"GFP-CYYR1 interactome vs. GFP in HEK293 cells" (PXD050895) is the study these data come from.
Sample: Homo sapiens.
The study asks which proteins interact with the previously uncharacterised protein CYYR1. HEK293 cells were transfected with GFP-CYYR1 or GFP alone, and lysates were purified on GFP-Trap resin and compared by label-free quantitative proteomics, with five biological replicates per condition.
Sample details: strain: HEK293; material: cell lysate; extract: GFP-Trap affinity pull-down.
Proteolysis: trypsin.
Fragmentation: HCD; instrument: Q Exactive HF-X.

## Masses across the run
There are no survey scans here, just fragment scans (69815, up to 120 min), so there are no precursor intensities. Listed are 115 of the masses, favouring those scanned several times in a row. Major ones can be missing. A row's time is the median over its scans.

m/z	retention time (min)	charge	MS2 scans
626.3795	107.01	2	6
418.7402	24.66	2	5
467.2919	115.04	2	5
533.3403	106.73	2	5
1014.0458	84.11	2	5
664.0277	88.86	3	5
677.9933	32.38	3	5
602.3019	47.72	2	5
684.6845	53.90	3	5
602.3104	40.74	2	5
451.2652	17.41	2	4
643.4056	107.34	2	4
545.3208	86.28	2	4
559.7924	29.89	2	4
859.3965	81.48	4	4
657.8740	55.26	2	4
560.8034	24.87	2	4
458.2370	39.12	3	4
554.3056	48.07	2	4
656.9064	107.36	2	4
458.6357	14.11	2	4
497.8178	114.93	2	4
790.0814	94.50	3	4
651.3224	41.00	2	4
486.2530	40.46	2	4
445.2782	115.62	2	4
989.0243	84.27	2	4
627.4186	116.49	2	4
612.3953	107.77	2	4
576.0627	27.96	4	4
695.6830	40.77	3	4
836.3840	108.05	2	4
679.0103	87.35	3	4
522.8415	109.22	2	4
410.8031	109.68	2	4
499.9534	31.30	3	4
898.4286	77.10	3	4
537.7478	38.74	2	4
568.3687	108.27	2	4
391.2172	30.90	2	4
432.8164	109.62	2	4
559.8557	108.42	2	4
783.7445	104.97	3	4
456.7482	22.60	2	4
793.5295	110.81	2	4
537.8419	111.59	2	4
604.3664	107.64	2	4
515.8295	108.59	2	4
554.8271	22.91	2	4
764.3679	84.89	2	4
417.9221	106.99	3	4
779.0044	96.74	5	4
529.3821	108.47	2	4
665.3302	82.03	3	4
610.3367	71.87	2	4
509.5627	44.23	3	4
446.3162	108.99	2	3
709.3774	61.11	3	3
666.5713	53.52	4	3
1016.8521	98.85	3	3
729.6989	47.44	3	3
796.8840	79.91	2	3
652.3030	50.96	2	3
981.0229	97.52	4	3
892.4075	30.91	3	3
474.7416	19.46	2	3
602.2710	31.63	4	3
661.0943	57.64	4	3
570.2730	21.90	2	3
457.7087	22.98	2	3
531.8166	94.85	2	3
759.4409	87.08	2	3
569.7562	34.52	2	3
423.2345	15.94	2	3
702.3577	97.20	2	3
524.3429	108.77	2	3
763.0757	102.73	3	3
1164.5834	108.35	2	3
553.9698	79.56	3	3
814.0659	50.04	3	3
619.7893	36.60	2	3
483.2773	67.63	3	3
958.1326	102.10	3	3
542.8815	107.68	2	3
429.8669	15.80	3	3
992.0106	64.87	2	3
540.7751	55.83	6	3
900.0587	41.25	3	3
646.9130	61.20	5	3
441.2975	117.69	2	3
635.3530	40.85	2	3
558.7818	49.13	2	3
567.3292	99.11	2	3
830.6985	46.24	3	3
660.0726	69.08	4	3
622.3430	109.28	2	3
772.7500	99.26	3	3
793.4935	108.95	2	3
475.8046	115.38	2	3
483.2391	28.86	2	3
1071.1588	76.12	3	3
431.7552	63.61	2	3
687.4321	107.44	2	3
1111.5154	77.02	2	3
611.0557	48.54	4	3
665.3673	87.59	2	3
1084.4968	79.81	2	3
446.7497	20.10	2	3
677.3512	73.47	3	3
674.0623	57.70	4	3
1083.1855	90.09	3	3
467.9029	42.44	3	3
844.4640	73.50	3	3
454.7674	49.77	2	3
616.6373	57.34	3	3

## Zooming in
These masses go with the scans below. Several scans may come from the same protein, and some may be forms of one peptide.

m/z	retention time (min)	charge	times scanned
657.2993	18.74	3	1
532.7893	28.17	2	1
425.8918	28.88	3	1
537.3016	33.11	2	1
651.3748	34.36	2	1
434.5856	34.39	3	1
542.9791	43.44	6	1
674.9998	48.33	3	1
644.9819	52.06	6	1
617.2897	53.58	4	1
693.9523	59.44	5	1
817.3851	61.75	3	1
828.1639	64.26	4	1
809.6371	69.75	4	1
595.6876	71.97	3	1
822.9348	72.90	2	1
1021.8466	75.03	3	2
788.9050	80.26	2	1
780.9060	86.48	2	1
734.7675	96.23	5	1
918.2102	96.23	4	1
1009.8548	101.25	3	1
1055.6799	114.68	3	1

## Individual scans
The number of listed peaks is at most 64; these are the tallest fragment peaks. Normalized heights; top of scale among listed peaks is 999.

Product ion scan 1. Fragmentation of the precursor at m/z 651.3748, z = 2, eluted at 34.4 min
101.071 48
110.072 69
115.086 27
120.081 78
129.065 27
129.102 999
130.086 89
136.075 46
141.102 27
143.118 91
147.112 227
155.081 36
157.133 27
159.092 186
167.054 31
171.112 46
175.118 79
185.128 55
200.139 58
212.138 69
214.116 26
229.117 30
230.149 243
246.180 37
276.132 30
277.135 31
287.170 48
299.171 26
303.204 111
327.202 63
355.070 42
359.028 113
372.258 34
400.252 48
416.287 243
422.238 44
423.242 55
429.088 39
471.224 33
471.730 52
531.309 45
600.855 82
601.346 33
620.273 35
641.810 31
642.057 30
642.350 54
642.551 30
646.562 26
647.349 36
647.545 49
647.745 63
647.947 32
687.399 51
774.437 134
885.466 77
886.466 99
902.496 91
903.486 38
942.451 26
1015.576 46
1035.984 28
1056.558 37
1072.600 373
Assignment: TKGLQSGVDIGVK (99%)
Source protein: Calponin-2 (CNN2, Q99439)
Assigned peaks: 147.112: y1, 246.180: y2, 303.204: y3, 416.287: y4, 531.309: y5, 687.399: y7, 774.437: y8, 902.496: y9, 1015.576: y10, 1072.600: y11, 600.855: y12^2, 230.149: b2, 287.170: b3, 400.252: b4, 886.466: b9, 1056.558: b11, 129.102: y1-H2O, 130.086: y1-NH3, 885.466: y9-NH3, 212.138: b2-H2O, 299.171: b6-H2O^2, 372.258: a4, 143.118: internal GL-CO, 171.112: internal GL, 229.117: internal DI, 101.071: imm(Q)

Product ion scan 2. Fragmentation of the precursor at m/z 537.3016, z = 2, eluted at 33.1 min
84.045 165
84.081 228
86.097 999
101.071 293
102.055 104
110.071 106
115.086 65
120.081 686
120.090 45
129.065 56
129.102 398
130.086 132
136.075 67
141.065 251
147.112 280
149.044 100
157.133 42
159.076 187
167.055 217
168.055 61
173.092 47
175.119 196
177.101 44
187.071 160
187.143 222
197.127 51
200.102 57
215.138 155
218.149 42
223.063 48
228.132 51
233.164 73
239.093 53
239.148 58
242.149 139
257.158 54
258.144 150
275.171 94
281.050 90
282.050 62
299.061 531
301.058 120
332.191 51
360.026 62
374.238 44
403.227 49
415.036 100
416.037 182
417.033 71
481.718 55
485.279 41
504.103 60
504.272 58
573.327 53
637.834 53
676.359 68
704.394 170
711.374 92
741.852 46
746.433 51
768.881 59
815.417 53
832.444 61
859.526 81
Assignment: GALQSITAGQK (99%)
Source protein: Lysine-specific demethylase 4A (KDM4A, O75164)
Assigned peaks: 147.112: y1, 275.171: y2, 332.191: y3, 403.227: y4, 504.272: y5, 704.394: y7, 832.444: y8, 129.065: b2, 242.149: b3, 129.102: y1-H2O, 130.086: y1-NH3, 257.158: y2-H2O, 258.144: y2-NH3, 815.417: y8-NH3, 101.071: a2, 84.045: imm(Q-NH3), 84.081: imm(K-NH3), 86.097: imm(L/I)

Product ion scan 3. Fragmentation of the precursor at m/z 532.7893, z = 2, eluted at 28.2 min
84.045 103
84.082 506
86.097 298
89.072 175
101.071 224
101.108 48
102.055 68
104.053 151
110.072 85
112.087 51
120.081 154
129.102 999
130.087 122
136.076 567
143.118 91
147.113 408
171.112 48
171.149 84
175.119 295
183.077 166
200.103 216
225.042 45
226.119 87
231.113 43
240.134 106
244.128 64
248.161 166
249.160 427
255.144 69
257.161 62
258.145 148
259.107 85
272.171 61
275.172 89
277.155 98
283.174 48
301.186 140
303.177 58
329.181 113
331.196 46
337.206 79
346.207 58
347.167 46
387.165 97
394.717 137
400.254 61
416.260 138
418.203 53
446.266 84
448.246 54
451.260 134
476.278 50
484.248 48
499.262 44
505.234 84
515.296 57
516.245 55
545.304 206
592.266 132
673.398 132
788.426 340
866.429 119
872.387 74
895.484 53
Assignment: YLDKELAGR (99%)
Source protein: Golgi-associated PDZ and coiled-coil motif-containing protein (GOPC, Q9HD26)
Assigned peaks: 175.119: y1, 303.177: y3, 416.260: y4, 545.304: y5, 673.398: y6, 337.206: y6^2, 788.426: y7, 394.717: y7^2, 451.260: y8^2, 277.155: b2, 249.160: a2, 84.045: imm(E-H2O), 84.082: imm(K-NH3), 86.097: imm(L/I), 101.108: imm(K), 102.055: imm(E), 112.087: imm(R-NH3), 136.076: imm(Y)

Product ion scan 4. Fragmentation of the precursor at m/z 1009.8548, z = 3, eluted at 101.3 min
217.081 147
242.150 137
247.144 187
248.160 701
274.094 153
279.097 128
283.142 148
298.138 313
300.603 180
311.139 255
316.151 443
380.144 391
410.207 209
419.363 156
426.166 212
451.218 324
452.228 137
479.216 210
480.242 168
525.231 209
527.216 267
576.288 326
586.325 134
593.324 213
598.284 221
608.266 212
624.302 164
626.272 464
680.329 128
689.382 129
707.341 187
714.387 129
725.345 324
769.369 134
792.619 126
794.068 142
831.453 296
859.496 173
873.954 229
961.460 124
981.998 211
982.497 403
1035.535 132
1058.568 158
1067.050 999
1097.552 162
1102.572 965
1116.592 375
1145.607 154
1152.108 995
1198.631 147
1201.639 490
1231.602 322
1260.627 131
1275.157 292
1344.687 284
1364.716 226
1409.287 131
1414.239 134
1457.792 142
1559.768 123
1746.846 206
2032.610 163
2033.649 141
Assignment: VTDYFVVAGLTDTSTLLDQEINRLDTK (99%)
Source protein: DENN domain-containing protein 4C (DENND4C, Q5VZ89)
Assigned peaks: 248.160: y2, 859.496: y7, 1116.592: y9, 1344.687: y11, 1457.792: y12, 873.954: y15^2, 981.998: y17^2, 1067.050: y19^2, 1102.572: y20^2, 1152.108: y21^2, 1201.639: y22^2, 1275.157: y23^2, 1414.239: y25^2, 316.151: b3, 479.216: b4, 626.272: b5, 725.345: b6, 298.138: b3-H2O, 608.266: b5-H2O, 707.341: b6-H2O, 451.218: a4, 598.284: a5, 217.081: internal TD, 242.150: internal AGL, 247.144: internal FV, 279.097: internal DY, 283.142: internal YF-CO, 311.139: internal YF, 380.144: internal TDY, 410.207: internal YFV, 426.166: internal DYF, 525.231: internal DYFV, 527.216: internal TDYF, 982.497: y17^2 iso1

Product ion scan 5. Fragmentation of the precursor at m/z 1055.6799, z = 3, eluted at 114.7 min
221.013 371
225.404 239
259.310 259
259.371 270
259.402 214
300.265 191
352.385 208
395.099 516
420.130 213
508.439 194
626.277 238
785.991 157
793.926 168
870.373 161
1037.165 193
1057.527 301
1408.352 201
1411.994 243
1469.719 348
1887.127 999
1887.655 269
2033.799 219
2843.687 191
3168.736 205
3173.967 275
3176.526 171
Assignment: no reliable match

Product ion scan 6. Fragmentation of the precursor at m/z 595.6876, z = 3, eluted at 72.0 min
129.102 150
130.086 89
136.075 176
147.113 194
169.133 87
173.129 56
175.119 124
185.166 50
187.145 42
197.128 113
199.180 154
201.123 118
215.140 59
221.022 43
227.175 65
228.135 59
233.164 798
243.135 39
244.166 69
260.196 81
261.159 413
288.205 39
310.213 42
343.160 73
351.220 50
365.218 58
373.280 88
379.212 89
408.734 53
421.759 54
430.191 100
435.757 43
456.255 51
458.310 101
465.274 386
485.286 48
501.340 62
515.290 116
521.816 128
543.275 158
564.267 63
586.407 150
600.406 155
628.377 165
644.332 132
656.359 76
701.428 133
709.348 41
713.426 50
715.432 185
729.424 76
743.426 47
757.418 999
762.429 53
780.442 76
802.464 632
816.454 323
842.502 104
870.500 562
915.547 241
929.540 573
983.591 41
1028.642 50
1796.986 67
Assignment: ISRGTIEILSDVQLIK (99%)
Source protein: Large ribosomal subunit protein uL10 (RPLP0, P05388) (or a close relative)
Assigned peaks: 147.113: y1, 260.196: y2, 373.280: y3, 187.145: y3^2, 501.340: y4, 600.406: y5, 715.432: y6, 802.464: y7, 915.547: y8, 201.123: b2, 515.290: b5, 628.377: b6, 757.418: b7, 379.212: b7^2, 870.500: b8, 435.757: b8^2, 983.591: b9, 129.102: y1-H2O, 130.086: y1-NH3, 173.129: a2, 729.424: a7, 842.502: a8, 197.128: internal TI-H2O, 199.180: internal IL-CO, 215.140: internal TI, 227.175: internal IL, 228.135: internal VQ, 243.135: internal IE, 343.160: internal DVQ, 430.191: internal SDVQ

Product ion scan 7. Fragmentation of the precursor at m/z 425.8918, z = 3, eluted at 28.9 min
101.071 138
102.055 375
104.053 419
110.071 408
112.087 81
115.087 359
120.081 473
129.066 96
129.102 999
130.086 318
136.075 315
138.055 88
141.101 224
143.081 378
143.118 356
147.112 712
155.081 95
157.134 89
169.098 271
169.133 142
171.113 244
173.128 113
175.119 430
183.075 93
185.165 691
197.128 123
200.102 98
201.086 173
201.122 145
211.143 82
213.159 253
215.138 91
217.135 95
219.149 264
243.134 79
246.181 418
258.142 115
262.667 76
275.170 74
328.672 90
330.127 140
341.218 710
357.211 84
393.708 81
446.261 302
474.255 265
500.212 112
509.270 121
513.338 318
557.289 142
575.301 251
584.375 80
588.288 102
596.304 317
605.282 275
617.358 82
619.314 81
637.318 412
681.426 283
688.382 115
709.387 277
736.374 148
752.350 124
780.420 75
Assignment: MKEAQLEAEVK (99%)
Source protein: Golgi-associated PDZ and coiled-coil motif-containing protein (GOPC, Q9HD26)
Assigned peaks: 147.112: y1, 246.181: y2, 446.261: y4, 575.301: y5, 688.382: y6, 588.288: b5, 129.102: y1-H2O, 130.086: y1-NH3, 357.211: y3-H2O, 557.289: y5-H2O, 101.071: imm(Q), 102.055: imm(E), 104.053: imm(M)

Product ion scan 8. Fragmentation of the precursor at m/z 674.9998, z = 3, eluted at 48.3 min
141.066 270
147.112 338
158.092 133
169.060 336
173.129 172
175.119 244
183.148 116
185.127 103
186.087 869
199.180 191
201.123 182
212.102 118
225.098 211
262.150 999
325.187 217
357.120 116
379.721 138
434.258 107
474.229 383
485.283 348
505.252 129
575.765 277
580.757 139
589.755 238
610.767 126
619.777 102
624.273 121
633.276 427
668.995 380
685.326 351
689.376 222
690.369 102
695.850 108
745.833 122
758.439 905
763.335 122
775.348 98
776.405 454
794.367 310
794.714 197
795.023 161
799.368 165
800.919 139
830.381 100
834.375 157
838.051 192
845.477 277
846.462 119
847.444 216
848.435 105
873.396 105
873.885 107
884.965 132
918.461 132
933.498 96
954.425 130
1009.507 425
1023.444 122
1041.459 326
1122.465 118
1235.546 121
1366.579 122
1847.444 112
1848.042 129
Assignment: SDVFRDSFSHSPGAVSSLK (90%)
Source protein: WD repeat and coiled-coil-containing protein (WDCP, Q9H6R7)
Assigned peaks: 147.112: y1, 434.258: y4, 758.439: y8, 379.721: y8^2, 845.477: y9, 954.425: b8, 1041.459: b9, 589.755: b10^2, 633.276: b11^2, 745.833: b14^2, 1023.444: b9-H2O, 580.757: b10-H2O^2, 624.273: b11-H2O^2, 873.396: b17-H2O^2, 873.885: b17-NH3^2, 668.995: prec-H2O^3, 325.187: internal PGAV

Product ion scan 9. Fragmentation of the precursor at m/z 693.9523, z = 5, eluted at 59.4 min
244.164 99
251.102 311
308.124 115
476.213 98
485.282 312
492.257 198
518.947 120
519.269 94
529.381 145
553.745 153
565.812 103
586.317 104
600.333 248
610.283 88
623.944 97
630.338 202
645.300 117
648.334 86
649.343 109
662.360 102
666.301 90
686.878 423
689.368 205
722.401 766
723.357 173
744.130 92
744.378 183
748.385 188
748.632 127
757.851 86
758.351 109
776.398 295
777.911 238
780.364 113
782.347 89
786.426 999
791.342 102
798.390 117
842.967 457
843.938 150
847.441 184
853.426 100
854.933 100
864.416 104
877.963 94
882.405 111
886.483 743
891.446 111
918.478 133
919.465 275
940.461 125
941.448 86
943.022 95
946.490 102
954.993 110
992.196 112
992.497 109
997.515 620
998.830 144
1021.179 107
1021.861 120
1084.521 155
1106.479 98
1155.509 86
Assignment: SYGPAPGAGHVQEESNLSLQALESRQDDILKR (90%)
Source protein: Aminoacyl tRNA synthase complex-interacting multifunctional protein 2 (AIMP2, Q13155)
Assigned peaks: 529.381: y4, 565.812: y9^2, 630.338: y10^2, 686.878: y11^2, 722.401: y12^2, 786.426: y13^2, 842.967: y14^2, 886.483: y15^2, 943.022: y16^2, 997.515: y27^3, 1021.179: y28^3, 251.102: b2, 308.124: b3, 476.213: b5, 758.351: b9, 791.342: b16^2, 941.448: b27^3, 777.911: y13-NH3^2, 877.963: y15-NH3^2, 782.347: b16-H2O^2, 882.405: b18-H2O^2, 519.269: internal PGAGHV

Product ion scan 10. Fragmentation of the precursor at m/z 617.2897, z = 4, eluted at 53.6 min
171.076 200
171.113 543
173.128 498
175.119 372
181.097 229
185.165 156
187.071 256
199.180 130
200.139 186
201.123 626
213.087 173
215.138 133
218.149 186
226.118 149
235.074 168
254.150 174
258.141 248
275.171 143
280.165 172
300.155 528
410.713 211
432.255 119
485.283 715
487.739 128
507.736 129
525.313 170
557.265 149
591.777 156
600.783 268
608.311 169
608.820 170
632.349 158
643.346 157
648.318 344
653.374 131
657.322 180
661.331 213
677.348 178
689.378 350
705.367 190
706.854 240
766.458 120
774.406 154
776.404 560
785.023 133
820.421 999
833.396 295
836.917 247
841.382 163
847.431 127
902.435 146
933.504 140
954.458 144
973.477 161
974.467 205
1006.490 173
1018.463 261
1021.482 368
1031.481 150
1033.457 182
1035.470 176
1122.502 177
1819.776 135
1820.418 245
Assignment: VASM(ox)EEMATFHTDAYLQHLQK (70%); alternatively VASMEEM(ox)ATFHTDAYLQHLQK (15%)
The site of the modification is ambiguous.
Source protein: Histone deacetylase 8 (HDAC8, Q9BY41)
Assigned peaks for the first candidate: 275.171: y2, 525.313: y4, 653.374: y5, 766.458: y6, 608.820: y10^2, 677.348: y11^2, 836.917: y14^2, 902.435: y15^2, 1031.481: y17^2, 171.113: b2, 258.141: b3

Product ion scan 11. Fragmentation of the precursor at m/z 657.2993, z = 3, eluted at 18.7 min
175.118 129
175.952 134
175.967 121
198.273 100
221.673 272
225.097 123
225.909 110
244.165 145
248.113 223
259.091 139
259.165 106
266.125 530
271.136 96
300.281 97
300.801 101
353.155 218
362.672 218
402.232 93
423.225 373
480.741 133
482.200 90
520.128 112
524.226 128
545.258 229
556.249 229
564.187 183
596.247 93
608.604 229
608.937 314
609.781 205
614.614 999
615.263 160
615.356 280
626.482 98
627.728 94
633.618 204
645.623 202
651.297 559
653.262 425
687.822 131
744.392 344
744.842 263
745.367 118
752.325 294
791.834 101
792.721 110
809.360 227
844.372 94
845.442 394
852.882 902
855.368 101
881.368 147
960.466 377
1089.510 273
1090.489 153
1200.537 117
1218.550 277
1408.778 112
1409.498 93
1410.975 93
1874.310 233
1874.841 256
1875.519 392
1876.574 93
Assignment: AGHSENGVEEDTEGRTGPK (99%)
Source protein: Opioid growth factor receptor (OGFR, Q9NZT2)
Assigned peaks: 244.165: y2, 402.232: y4, 615.356: y6, 744.392: y7, 845.442: y8, 423.225: y8^2, 960.466: y9, 480.741: y9^2, 1089.510: y10, 545.258: y10^2, 1218.550: y11, 609.781: y11^2, 687.822: y13^2, 744.842: y14^2, 809.360: y15^2, 852.882: y16^2, 614.614: y17^3, 633.618: y18^3, 266.125: b3, 353.155: b4, 482.200: b5, 596.247: b6, 653.262: b7, 752.325: b8, 881.368: b9, 1200.537: y11-H2O, 844.372: y16-NH3^2, 248.113: b3-H2O, 651.297: prec-H2O^3, 225.097: internal HS, 259.091: internal EE

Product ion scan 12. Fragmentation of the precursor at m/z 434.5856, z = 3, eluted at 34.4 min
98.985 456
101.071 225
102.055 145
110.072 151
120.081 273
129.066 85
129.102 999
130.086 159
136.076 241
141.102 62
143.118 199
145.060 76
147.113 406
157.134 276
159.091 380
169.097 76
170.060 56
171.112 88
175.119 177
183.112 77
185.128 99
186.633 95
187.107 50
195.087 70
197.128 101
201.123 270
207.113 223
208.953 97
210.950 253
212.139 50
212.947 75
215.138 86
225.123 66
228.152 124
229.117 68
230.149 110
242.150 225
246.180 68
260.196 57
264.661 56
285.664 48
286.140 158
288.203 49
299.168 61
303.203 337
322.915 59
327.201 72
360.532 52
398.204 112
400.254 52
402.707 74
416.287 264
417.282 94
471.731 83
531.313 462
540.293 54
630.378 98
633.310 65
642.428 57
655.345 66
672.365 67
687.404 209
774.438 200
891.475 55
Same neutral mass as scan 1, in a different charge state and at about the same time. Shared peaks include scan 1's b4, y1, y2, y3, y4, y5, y7 and y8.
Assignment: TKGLQSGVDIGVK (99%)
Source protein: Calponin-2 (CNN2, Q99439)
Assigned peaks: 147.113: y1, 246.180: y2, 303.203: y3, 416.287: y4, 531.313: y5, 630.378: y6, 687.404: y7, 774.438: y8, 230.149: b2, 400.254: b4, 264.661: b5^2, 672.365: b7, 129.102: y1-H2O, 130.086: y1-NH3, 212.139: b2-H2O, 299.168: b6-H2O^2, 655.345: b7-NH3, 286.140: internal DIG, 101.071: imm(Q)

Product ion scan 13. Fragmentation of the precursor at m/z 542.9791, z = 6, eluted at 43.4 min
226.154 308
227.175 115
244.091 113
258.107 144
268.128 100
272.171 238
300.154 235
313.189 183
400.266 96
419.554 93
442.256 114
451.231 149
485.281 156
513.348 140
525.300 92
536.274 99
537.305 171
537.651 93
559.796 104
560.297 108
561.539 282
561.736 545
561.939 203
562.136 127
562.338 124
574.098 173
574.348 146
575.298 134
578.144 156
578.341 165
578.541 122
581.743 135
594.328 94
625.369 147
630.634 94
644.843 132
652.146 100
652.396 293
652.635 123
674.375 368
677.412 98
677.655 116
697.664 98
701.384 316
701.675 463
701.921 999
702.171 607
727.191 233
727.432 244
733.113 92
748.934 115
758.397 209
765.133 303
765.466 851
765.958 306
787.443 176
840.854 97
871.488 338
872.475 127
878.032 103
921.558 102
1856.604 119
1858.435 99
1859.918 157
Assignment: SSSSTPTSPKPLLQSPKPSLAARPVIPQKPR (90%)
Source protein: F-actin-uncapping protein LRRC16A (CARMIL1, Q5VZK9)
Assigned peaks: 272.171: y2, 400.266: y3, 625.369: y5, 313.189: y5^2, 765.466: y14^2, 878.032: y16^2, 921.558: y17^2, 765.133: y21^3, 674.375: b20^3, 244.091: b3-H2O

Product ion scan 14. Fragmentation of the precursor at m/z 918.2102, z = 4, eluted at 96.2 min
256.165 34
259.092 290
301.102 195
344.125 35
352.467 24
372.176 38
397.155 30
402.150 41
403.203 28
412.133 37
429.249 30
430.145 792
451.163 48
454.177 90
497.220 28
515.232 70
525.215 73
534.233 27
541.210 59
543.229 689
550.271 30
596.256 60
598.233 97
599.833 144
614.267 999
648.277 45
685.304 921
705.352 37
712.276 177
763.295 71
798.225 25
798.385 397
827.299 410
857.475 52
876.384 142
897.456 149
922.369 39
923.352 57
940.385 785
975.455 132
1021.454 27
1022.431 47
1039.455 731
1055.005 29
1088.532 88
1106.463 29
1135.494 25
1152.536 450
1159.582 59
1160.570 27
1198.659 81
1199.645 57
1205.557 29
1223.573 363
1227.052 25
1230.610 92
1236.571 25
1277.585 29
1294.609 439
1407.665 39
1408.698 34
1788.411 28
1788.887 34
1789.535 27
Assignment: AFEMEFDLDKALEEVPIHIEDPPFPSLRQEK (60%); alternatively other (40%)
Source protein: F-actin-uncapping protein LRRC16A (CARMIL1, Q5VZK9), if the peptide is right
Assigned peaks: 857.475: y7, 429.249: y7^2, 1198.659: y10, 599.833: y10^2, 1236.571: b21^2

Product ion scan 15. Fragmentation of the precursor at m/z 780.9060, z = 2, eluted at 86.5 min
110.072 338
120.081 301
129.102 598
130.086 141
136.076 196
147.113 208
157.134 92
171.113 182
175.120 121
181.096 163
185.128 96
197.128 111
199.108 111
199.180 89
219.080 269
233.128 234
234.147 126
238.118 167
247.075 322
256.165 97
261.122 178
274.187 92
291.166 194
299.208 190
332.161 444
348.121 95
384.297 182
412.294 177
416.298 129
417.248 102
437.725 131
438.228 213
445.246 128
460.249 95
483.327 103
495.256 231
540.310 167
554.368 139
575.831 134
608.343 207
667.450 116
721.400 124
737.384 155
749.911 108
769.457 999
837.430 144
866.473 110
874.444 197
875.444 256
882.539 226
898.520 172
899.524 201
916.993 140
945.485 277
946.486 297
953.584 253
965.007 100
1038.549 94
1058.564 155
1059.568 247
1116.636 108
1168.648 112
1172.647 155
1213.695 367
Assignment: DMTPYALPVIGEVR (99%)
Source protein: WD repeat and coiled-coil-containing protein (WDCP, Q9H6R7)
Assigned peaks: 175.120: y1, 274.187: y2, 460.249: y4, 769.457: y7, 882.539: y8, 953.584: y9, 1116.636: y10, 1213.695: y11, 247.075: b2, 348.121: b3, 219.080: a2, 332.161: internal PYA, 445.246: internal PYAL, 136.076: imm(Y)
Probable second peptide in the scan: KGLIAAICAGPTALLAHEIGFGSK (3+), giving 147.113: y1, 234.147: y2, 291.166: y3, 299.208: b3, 412.294: b4, 483.327: b5, 495.256: y5, 554.368: b6, 608.343: y6, 667.450: b7, 737.384: y7, 874.444: y8, 898.520: b10, 1058.564: y10

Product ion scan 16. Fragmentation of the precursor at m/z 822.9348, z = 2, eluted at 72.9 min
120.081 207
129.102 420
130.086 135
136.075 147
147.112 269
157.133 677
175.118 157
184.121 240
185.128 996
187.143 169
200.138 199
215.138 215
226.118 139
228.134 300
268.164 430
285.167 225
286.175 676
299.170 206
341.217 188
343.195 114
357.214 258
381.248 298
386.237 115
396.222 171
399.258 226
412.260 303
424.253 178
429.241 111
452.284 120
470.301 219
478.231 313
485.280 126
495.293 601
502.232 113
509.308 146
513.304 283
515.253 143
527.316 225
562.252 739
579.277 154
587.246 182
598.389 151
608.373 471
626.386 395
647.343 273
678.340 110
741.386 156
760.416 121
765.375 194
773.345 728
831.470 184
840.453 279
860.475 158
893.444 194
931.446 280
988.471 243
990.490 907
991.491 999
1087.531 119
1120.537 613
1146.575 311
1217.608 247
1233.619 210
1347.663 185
Assignment: IALNLEGCALSQGSLR (90%)
Source protein: Opioid growth factor receptor (OGFR, Q9NZT2)
Assigned peaks: 175.118: y1, 647.343: y6, 831.470: y8, 991.491: y10, 1120.537: y11, 1233.619: y12, 1347.663: y13, 185.128: b2, 157.133: a2, 299.170: internal ALN, 341.217: internal LNL

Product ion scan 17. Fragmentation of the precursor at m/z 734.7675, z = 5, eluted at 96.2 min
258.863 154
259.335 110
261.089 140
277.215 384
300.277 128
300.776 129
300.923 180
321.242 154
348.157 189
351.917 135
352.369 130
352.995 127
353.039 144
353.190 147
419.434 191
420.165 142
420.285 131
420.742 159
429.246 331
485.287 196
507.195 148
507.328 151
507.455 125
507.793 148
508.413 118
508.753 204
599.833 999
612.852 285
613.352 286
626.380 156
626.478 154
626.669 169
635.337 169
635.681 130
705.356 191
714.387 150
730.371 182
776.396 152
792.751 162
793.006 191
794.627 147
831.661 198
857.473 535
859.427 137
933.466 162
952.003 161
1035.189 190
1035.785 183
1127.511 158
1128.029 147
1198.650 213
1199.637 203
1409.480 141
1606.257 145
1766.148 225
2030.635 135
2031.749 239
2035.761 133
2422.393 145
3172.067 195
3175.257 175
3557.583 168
Assignment: AFEMEFDLDKALEEVPIHIEDPPFPSLRQEK (60%); alternatively other (40%)
Source protein: F-actin-uncapping protein LRRC16A (CARMIL1, Q5VZK9), if the peptide is right
Assigned peaks: 857.473: y7, 429.246: y7^2, 1198.650: y10, 599.833: y10^2, 952.003: y16^2, 348.157: b3, 705.356: internal PIHIED

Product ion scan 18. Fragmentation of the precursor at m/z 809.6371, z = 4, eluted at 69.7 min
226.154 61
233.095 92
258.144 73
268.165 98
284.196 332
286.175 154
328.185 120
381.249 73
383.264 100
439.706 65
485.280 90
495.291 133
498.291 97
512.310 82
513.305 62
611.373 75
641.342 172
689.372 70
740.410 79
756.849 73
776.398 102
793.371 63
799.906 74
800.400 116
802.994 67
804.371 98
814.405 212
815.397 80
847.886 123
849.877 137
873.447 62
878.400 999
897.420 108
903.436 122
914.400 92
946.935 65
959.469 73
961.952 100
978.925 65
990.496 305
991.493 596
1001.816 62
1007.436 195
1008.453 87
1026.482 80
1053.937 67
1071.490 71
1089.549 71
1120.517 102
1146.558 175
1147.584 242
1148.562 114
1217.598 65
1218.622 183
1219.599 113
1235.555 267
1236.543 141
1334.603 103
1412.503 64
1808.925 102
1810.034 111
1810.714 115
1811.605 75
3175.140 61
Assignment: TMLITHMQDLQEVTQDLHYENFRSER via the M+1 peak (55%); alternatively other (45%)
Source protein: Septin-2 (SEPTIN2, Q15019), if the peptide is right
Assigned peaks: 847.886: y13^2, 897.420: y14^2, 961.952: y15^2, 233.095: b2, 1071.490: b9, 990.496: b17-H2O^2

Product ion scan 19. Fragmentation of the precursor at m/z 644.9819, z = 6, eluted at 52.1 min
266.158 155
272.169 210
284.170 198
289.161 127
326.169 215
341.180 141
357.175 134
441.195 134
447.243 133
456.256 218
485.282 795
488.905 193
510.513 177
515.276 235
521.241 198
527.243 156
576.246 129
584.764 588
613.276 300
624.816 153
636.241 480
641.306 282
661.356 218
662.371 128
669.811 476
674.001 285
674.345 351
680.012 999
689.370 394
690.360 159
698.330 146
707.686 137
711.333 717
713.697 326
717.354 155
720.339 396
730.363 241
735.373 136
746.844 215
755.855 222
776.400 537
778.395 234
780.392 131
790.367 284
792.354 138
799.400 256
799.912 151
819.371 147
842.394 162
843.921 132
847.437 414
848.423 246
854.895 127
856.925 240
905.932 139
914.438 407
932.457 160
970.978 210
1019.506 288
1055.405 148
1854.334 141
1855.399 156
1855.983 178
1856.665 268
Assignment: KAVTDTHENGDLGTASETPLDDGASKLDDLHTLYHK (90%)
Source protein: Golgi-associated PDZ and coiled-coil motif-containing protein (GOPC, Q9HD26)
Assigned peaks: 284.170: y2, 447.243: y3, 661.356: y5, 456.256: y7^2, 799.400: y14^2, 856.925: y15^2, 970.978: y17^2, 680.012: y18^3, 713.697: y19^3, 515.276: b5, 527.243: b10^2, 584.764: b11^2, 641.306: b12^2, 669.811: b13^2, 720.339: b14^2, 755.855: b15^2, 914.438: b18^2, 1019.506: b20^2, 266.158: y2-H2O, 848.423: y15-NH3^2, 905.932: y16-NH3^2, 735.373: b7-H2O, 576.246: b11-NH3^2, 711.333: b14-H2O^2, 746.844: b15-H2O^2, 790.367: b16-H2O^2, 854.895: b17-H2O^2, 326.169: internal PLD, 441.195: internal PLDD

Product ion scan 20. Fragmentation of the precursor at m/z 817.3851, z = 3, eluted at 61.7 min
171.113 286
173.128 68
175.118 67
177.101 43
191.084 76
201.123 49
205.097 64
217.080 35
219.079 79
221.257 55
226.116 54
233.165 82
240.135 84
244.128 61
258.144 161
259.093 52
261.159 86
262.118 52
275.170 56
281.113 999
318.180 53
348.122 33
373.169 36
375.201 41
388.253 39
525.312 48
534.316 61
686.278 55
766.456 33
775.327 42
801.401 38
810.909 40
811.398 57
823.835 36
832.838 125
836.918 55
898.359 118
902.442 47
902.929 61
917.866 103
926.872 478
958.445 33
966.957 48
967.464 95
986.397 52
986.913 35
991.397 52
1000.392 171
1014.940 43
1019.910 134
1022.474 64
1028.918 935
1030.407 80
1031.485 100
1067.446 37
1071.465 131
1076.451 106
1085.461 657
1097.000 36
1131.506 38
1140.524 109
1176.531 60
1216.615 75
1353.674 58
Assignment: VASMEEMATFHTDAYLQHLQK (99%)
Source protein: Histone deacetylase 8 (HDAC8, Q9BY41)
Assigned peaks: 275.170: y2, 388.253: y3, 525.312: y4, 766.456: y6, 1216.615: y10, 1353.674: y11, 801.401: y13^2, 836.918: y14^2, 902.442: y15^2, 966.957: y16^2, 1031.485: y17^2, 1097.000: y18^2, 1140.524: y19^2, 171.113: b2, 258.144: b3, 958.445: y16-NH3^2, 1022.474: y17-H2O^2, 1131.506: y19-H2O^2, 240.135: b3-H2O, 348.122: internal SME, 967.464: y16^2 iso1

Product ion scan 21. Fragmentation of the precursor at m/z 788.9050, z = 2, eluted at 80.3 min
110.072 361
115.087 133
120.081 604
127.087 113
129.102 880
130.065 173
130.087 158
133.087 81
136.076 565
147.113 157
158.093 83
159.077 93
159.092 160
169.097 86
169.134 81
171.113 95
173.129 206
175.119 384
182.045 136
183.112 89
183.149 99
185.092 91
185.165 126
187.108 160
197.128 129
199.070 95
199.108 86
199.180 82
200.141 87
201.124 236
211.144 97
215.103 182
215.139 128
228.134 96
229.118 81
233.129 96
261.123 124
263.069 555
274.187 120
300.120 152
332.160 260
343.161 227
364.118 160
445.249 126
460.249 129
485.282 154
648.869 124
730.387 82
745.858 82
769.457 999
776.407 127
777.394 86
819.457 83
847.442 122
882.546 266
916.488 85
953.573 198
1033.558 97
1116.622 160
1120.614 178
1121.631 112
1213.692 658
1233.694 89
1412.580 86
Against scan 15, the neutral mass is about 16.00 Da heavier. Shared peaks include scan 15's y1, y2, y4, y7, y8, y9 and y11. Shifted by that mass: scan 15's b2 to 263.069, b3 to 364.118.
Assignment: DM(ox)TPYALPVIGEVR (99%)
Source protein: WD repeat and coiled-coil-containing protein (WDCP, Q9H6R7)
Assigned peaks: 175.119: y1, 274.187: y2, 460.249: y4, 769.457: y7, 882.546: y8, 953.573: y9, 1213.692: y11, 263.069: b2, 364.118: b3, 158.093: y1-NH3, 648.869: y12-H2O^2, 199.070: b2-CH4SO, 300.120: b3-CH4SO, 332.160: internal PYA, 136.076: imm(Y)

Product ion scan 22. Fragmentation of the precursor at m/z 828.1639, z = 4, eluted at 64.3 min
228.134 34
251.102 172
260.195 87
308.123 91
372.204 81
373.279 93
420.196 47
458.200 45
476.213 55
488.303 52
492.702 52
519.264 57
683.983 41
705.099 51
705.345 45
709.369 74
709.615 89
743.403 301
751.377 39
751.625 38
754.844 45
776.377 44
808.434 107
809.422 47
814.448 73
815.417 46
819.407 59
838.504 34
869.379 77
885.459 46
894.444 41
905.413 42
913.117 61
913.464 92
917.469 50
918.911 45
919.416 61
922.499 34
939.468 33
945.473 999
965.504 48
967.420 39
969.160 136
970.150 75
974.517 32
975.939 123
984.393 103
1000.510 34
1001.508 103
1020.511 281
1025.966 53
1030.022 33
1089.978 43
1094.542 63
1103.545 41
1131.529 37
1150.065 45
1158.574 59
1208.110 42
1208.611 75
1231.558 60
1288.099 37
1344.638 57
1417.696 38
Compared with scan 9, the neutral mass is about 156.10 Da lighter. The peaks in common include that scan's b2, b3 and b5. Moved by the same mass, divided by the ion's charge: that scan's y4 to 373.279 (y3 here), y15^2 to 808.434 (y14^2 here), y27^3 to 945.473 (y26^3 here), y28^3 to 969.160 (y27^3 here).
Assignment: SYGPAPGAGHVQEESNLSLQALESRQDDILK (99%)
Source protein: Aminoacyl tRNA synthase complex-interacting multifunctional protein 2 (AIMP2, Q13155)
Assigned peaks: 260.195: y2, 373.279: y3, 488.303: y4, 974.517: y8, 1103.545: y9, 808.434: y14^2, 965.504: y17^2, 1030.022: y18^2, 1094.542: y19^2, 1158.574: y20^2, 1208.110: y21^2, 913.117: y25^3, 1417.696: y26^2, 945.473: y26^3, 969.160: y27^3, 1001.508: y28^3, 751.377: y28^4, 1020.511: y29^3, 251.102: b2, 308.123: b3, 476.213: b5, 913.464: y16-NH3^2, 1150.065: y20-NH3^2, 458.200: b5-H2O, 228.134: internal VQ, 420.196: internal PGAGH, 519.264: internal PGAGHV, 751.625: y28^4 iso1, 1208.611: y21^2 iso1

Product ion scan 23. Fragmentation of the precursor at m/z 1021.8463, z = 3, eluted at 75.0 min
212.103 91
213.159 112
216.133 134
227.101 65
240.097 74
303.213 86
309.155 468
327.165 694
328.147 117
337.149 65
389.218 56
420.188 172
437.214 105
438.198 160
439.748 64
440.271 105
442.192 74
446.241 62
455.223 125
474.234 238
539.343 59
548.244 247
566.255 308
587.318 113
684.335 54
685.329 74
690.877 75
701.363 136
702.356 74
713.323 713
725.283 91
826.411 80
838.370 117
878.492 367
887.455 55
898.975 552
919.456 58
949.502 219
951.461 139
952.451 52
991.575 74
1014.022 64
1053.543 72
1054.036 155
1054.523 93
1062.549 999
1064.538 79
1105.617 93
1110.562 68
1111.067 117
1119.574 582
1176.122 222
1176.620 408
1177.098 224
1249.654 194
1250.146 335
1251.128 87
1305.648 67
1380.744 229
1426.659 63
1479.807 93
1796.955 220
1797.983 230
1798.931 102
Assignment: (pyro)-QQPTQFINPETPGYVGFANLPNQVHRK (90%)
Source protein: Septin-2 (SEPTIN2, Q15019)
Assigned peaks: 303.213: y2, 440.271: y3, 539.343: y4, 878.492: y7, 439.748: y7^2, 991.575: y8, 1105.617: y9, 1380.744: y12, 690.877: y12^2, 1479.807: y13, 1796.955: y16, 898.975: y16^2, 949.502: y17^2, 1014.022: y18^2, 1062.549: y19^2, 1119.574: y20^2, 1176.122: y21^2, 1249.654: y22^2, 240.097: b2, 337.149: b3, 438.198: b4, 566.255: b5, 713.323: b6, 826.411: b7, 1053.543: y19-H2O^2, 1054.036: y19-NH3^2, 1110.562: y20-H2O^2, 1111.067: y20-NH3^2, 420.188: b4-H2O, 548.244: b5-H2O, 212.103: a2, 309.155: a3, 685.329: a6, 227.101: internal PE, 327.165: internal QPT, 328.147: internal PET, 389.218: internal QFI, 442.192: internal NPET, 446.241: internal FANL, 455.223: internal QPTQ, 474.234: internal PTQF, 587.318: internal PTQFI, 701.363: internal PTQFIN, 1176.620: y21^2 iso1, 1250.146: y22^2 iso1

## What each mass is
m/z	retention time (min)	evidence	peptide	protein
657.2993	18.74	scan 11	AGHSENGVEEDTEGRTGPK	OGFR
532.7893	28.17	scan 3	YLDKELAGR	GOPC
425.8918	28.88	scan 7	MKEAQLEAEVK	GOPC
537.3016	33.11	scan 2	GALQSITAGQK	KDM4A
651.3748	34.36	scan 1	TKGLQSGVDIGVK	CNN2
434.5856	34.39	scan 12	TKGLQSGVDIGVK	CNN2
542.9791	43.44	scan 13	SSSSTPTSPKPLLQSPKPSLAARPVIPQKPR	CARMIL1
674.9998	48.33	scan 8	SDVFRDSFSHSPGAVSSLK	WDCP
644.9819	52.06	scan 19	KAVTDTHENGDLGTASETPLDDGASKLDDLHTLYHK	GOPC
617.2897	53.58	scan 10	VASM(ox)EEMATFHTDAYLQHLQK (site uncertain)	HDAC8
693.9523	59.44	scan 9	SYGPAPGAGHVQEESNLSLQALESRQDDILKR	AIMP2
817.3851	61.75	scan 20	VASMEEMATFHTDAYLQHLQK	HDAC8
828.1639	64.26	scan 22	SYGPAPGAGHVQEESNLSLQALESRQDDILK	AIMP2
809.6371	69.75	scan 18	TMLITHMQDLQEVTQDLHYENFRSER via the M+1 peak (uncertain)	SEPTIN2, if the peptide is right
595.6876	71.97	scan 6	ISRGTIEILSDVQLIK	RPLP0 (or a close relative)
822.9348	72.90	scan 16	IALNLEGCALSQGSLR	OGFR
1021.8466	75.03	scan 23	(pyro)-QQPTQFINPETPGYVGFANLPNQVHRK	SEPTIN2
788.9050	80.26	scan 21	DM(ox)TPYALPVIGEVR	WDCP
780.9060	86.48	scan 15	DMTPYALPVIGEVR	WDCP
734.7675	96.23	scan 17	AFEMEFDLDKALEEVPIHIEDPPFPSLRQEK (uncertain)	CARMIL1, if the peptide is right
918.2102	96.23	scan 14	AFEMEFDLDKALEEVPIHIEDPPFPSLRQEK (uncertain)	CARMIL1, if the peptide is right
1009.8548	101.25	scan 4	VTDYFVVAGLTDTSTLLDQEINRLDTK	DENND4C
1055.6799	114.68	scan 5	unlabelled	-

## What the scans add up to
- Scans 3, 7 and 19: 3 peptides of Golgi-associated PDZ and coiled-coil motif-containing protein (GOPC, Q9HD26). These scans cover residues 170-180, 209-217 and 424-459 of its 462 residues.
- Scans 8, 15 and 21: 2 peptides of WD repeat and coiled-coil-containing protein (WDCP, Q9H6R7). These scans cover residues 245-258 and 680-698 of its 721 residues.
- Scans 9 and 22: 2 peptides of Aminoacyl tRNA synthase complex-interacting multifunctional protein 2 (AIMP2, Q13155). These scans cover residues 34-65 of its 320 residues.
- Scans 11 and 16: 2 peptides of Opioid growth factor receptor (OGFR, Q9NZT2). These scans cover residues 410-425 and 493-511 of its 677 residues.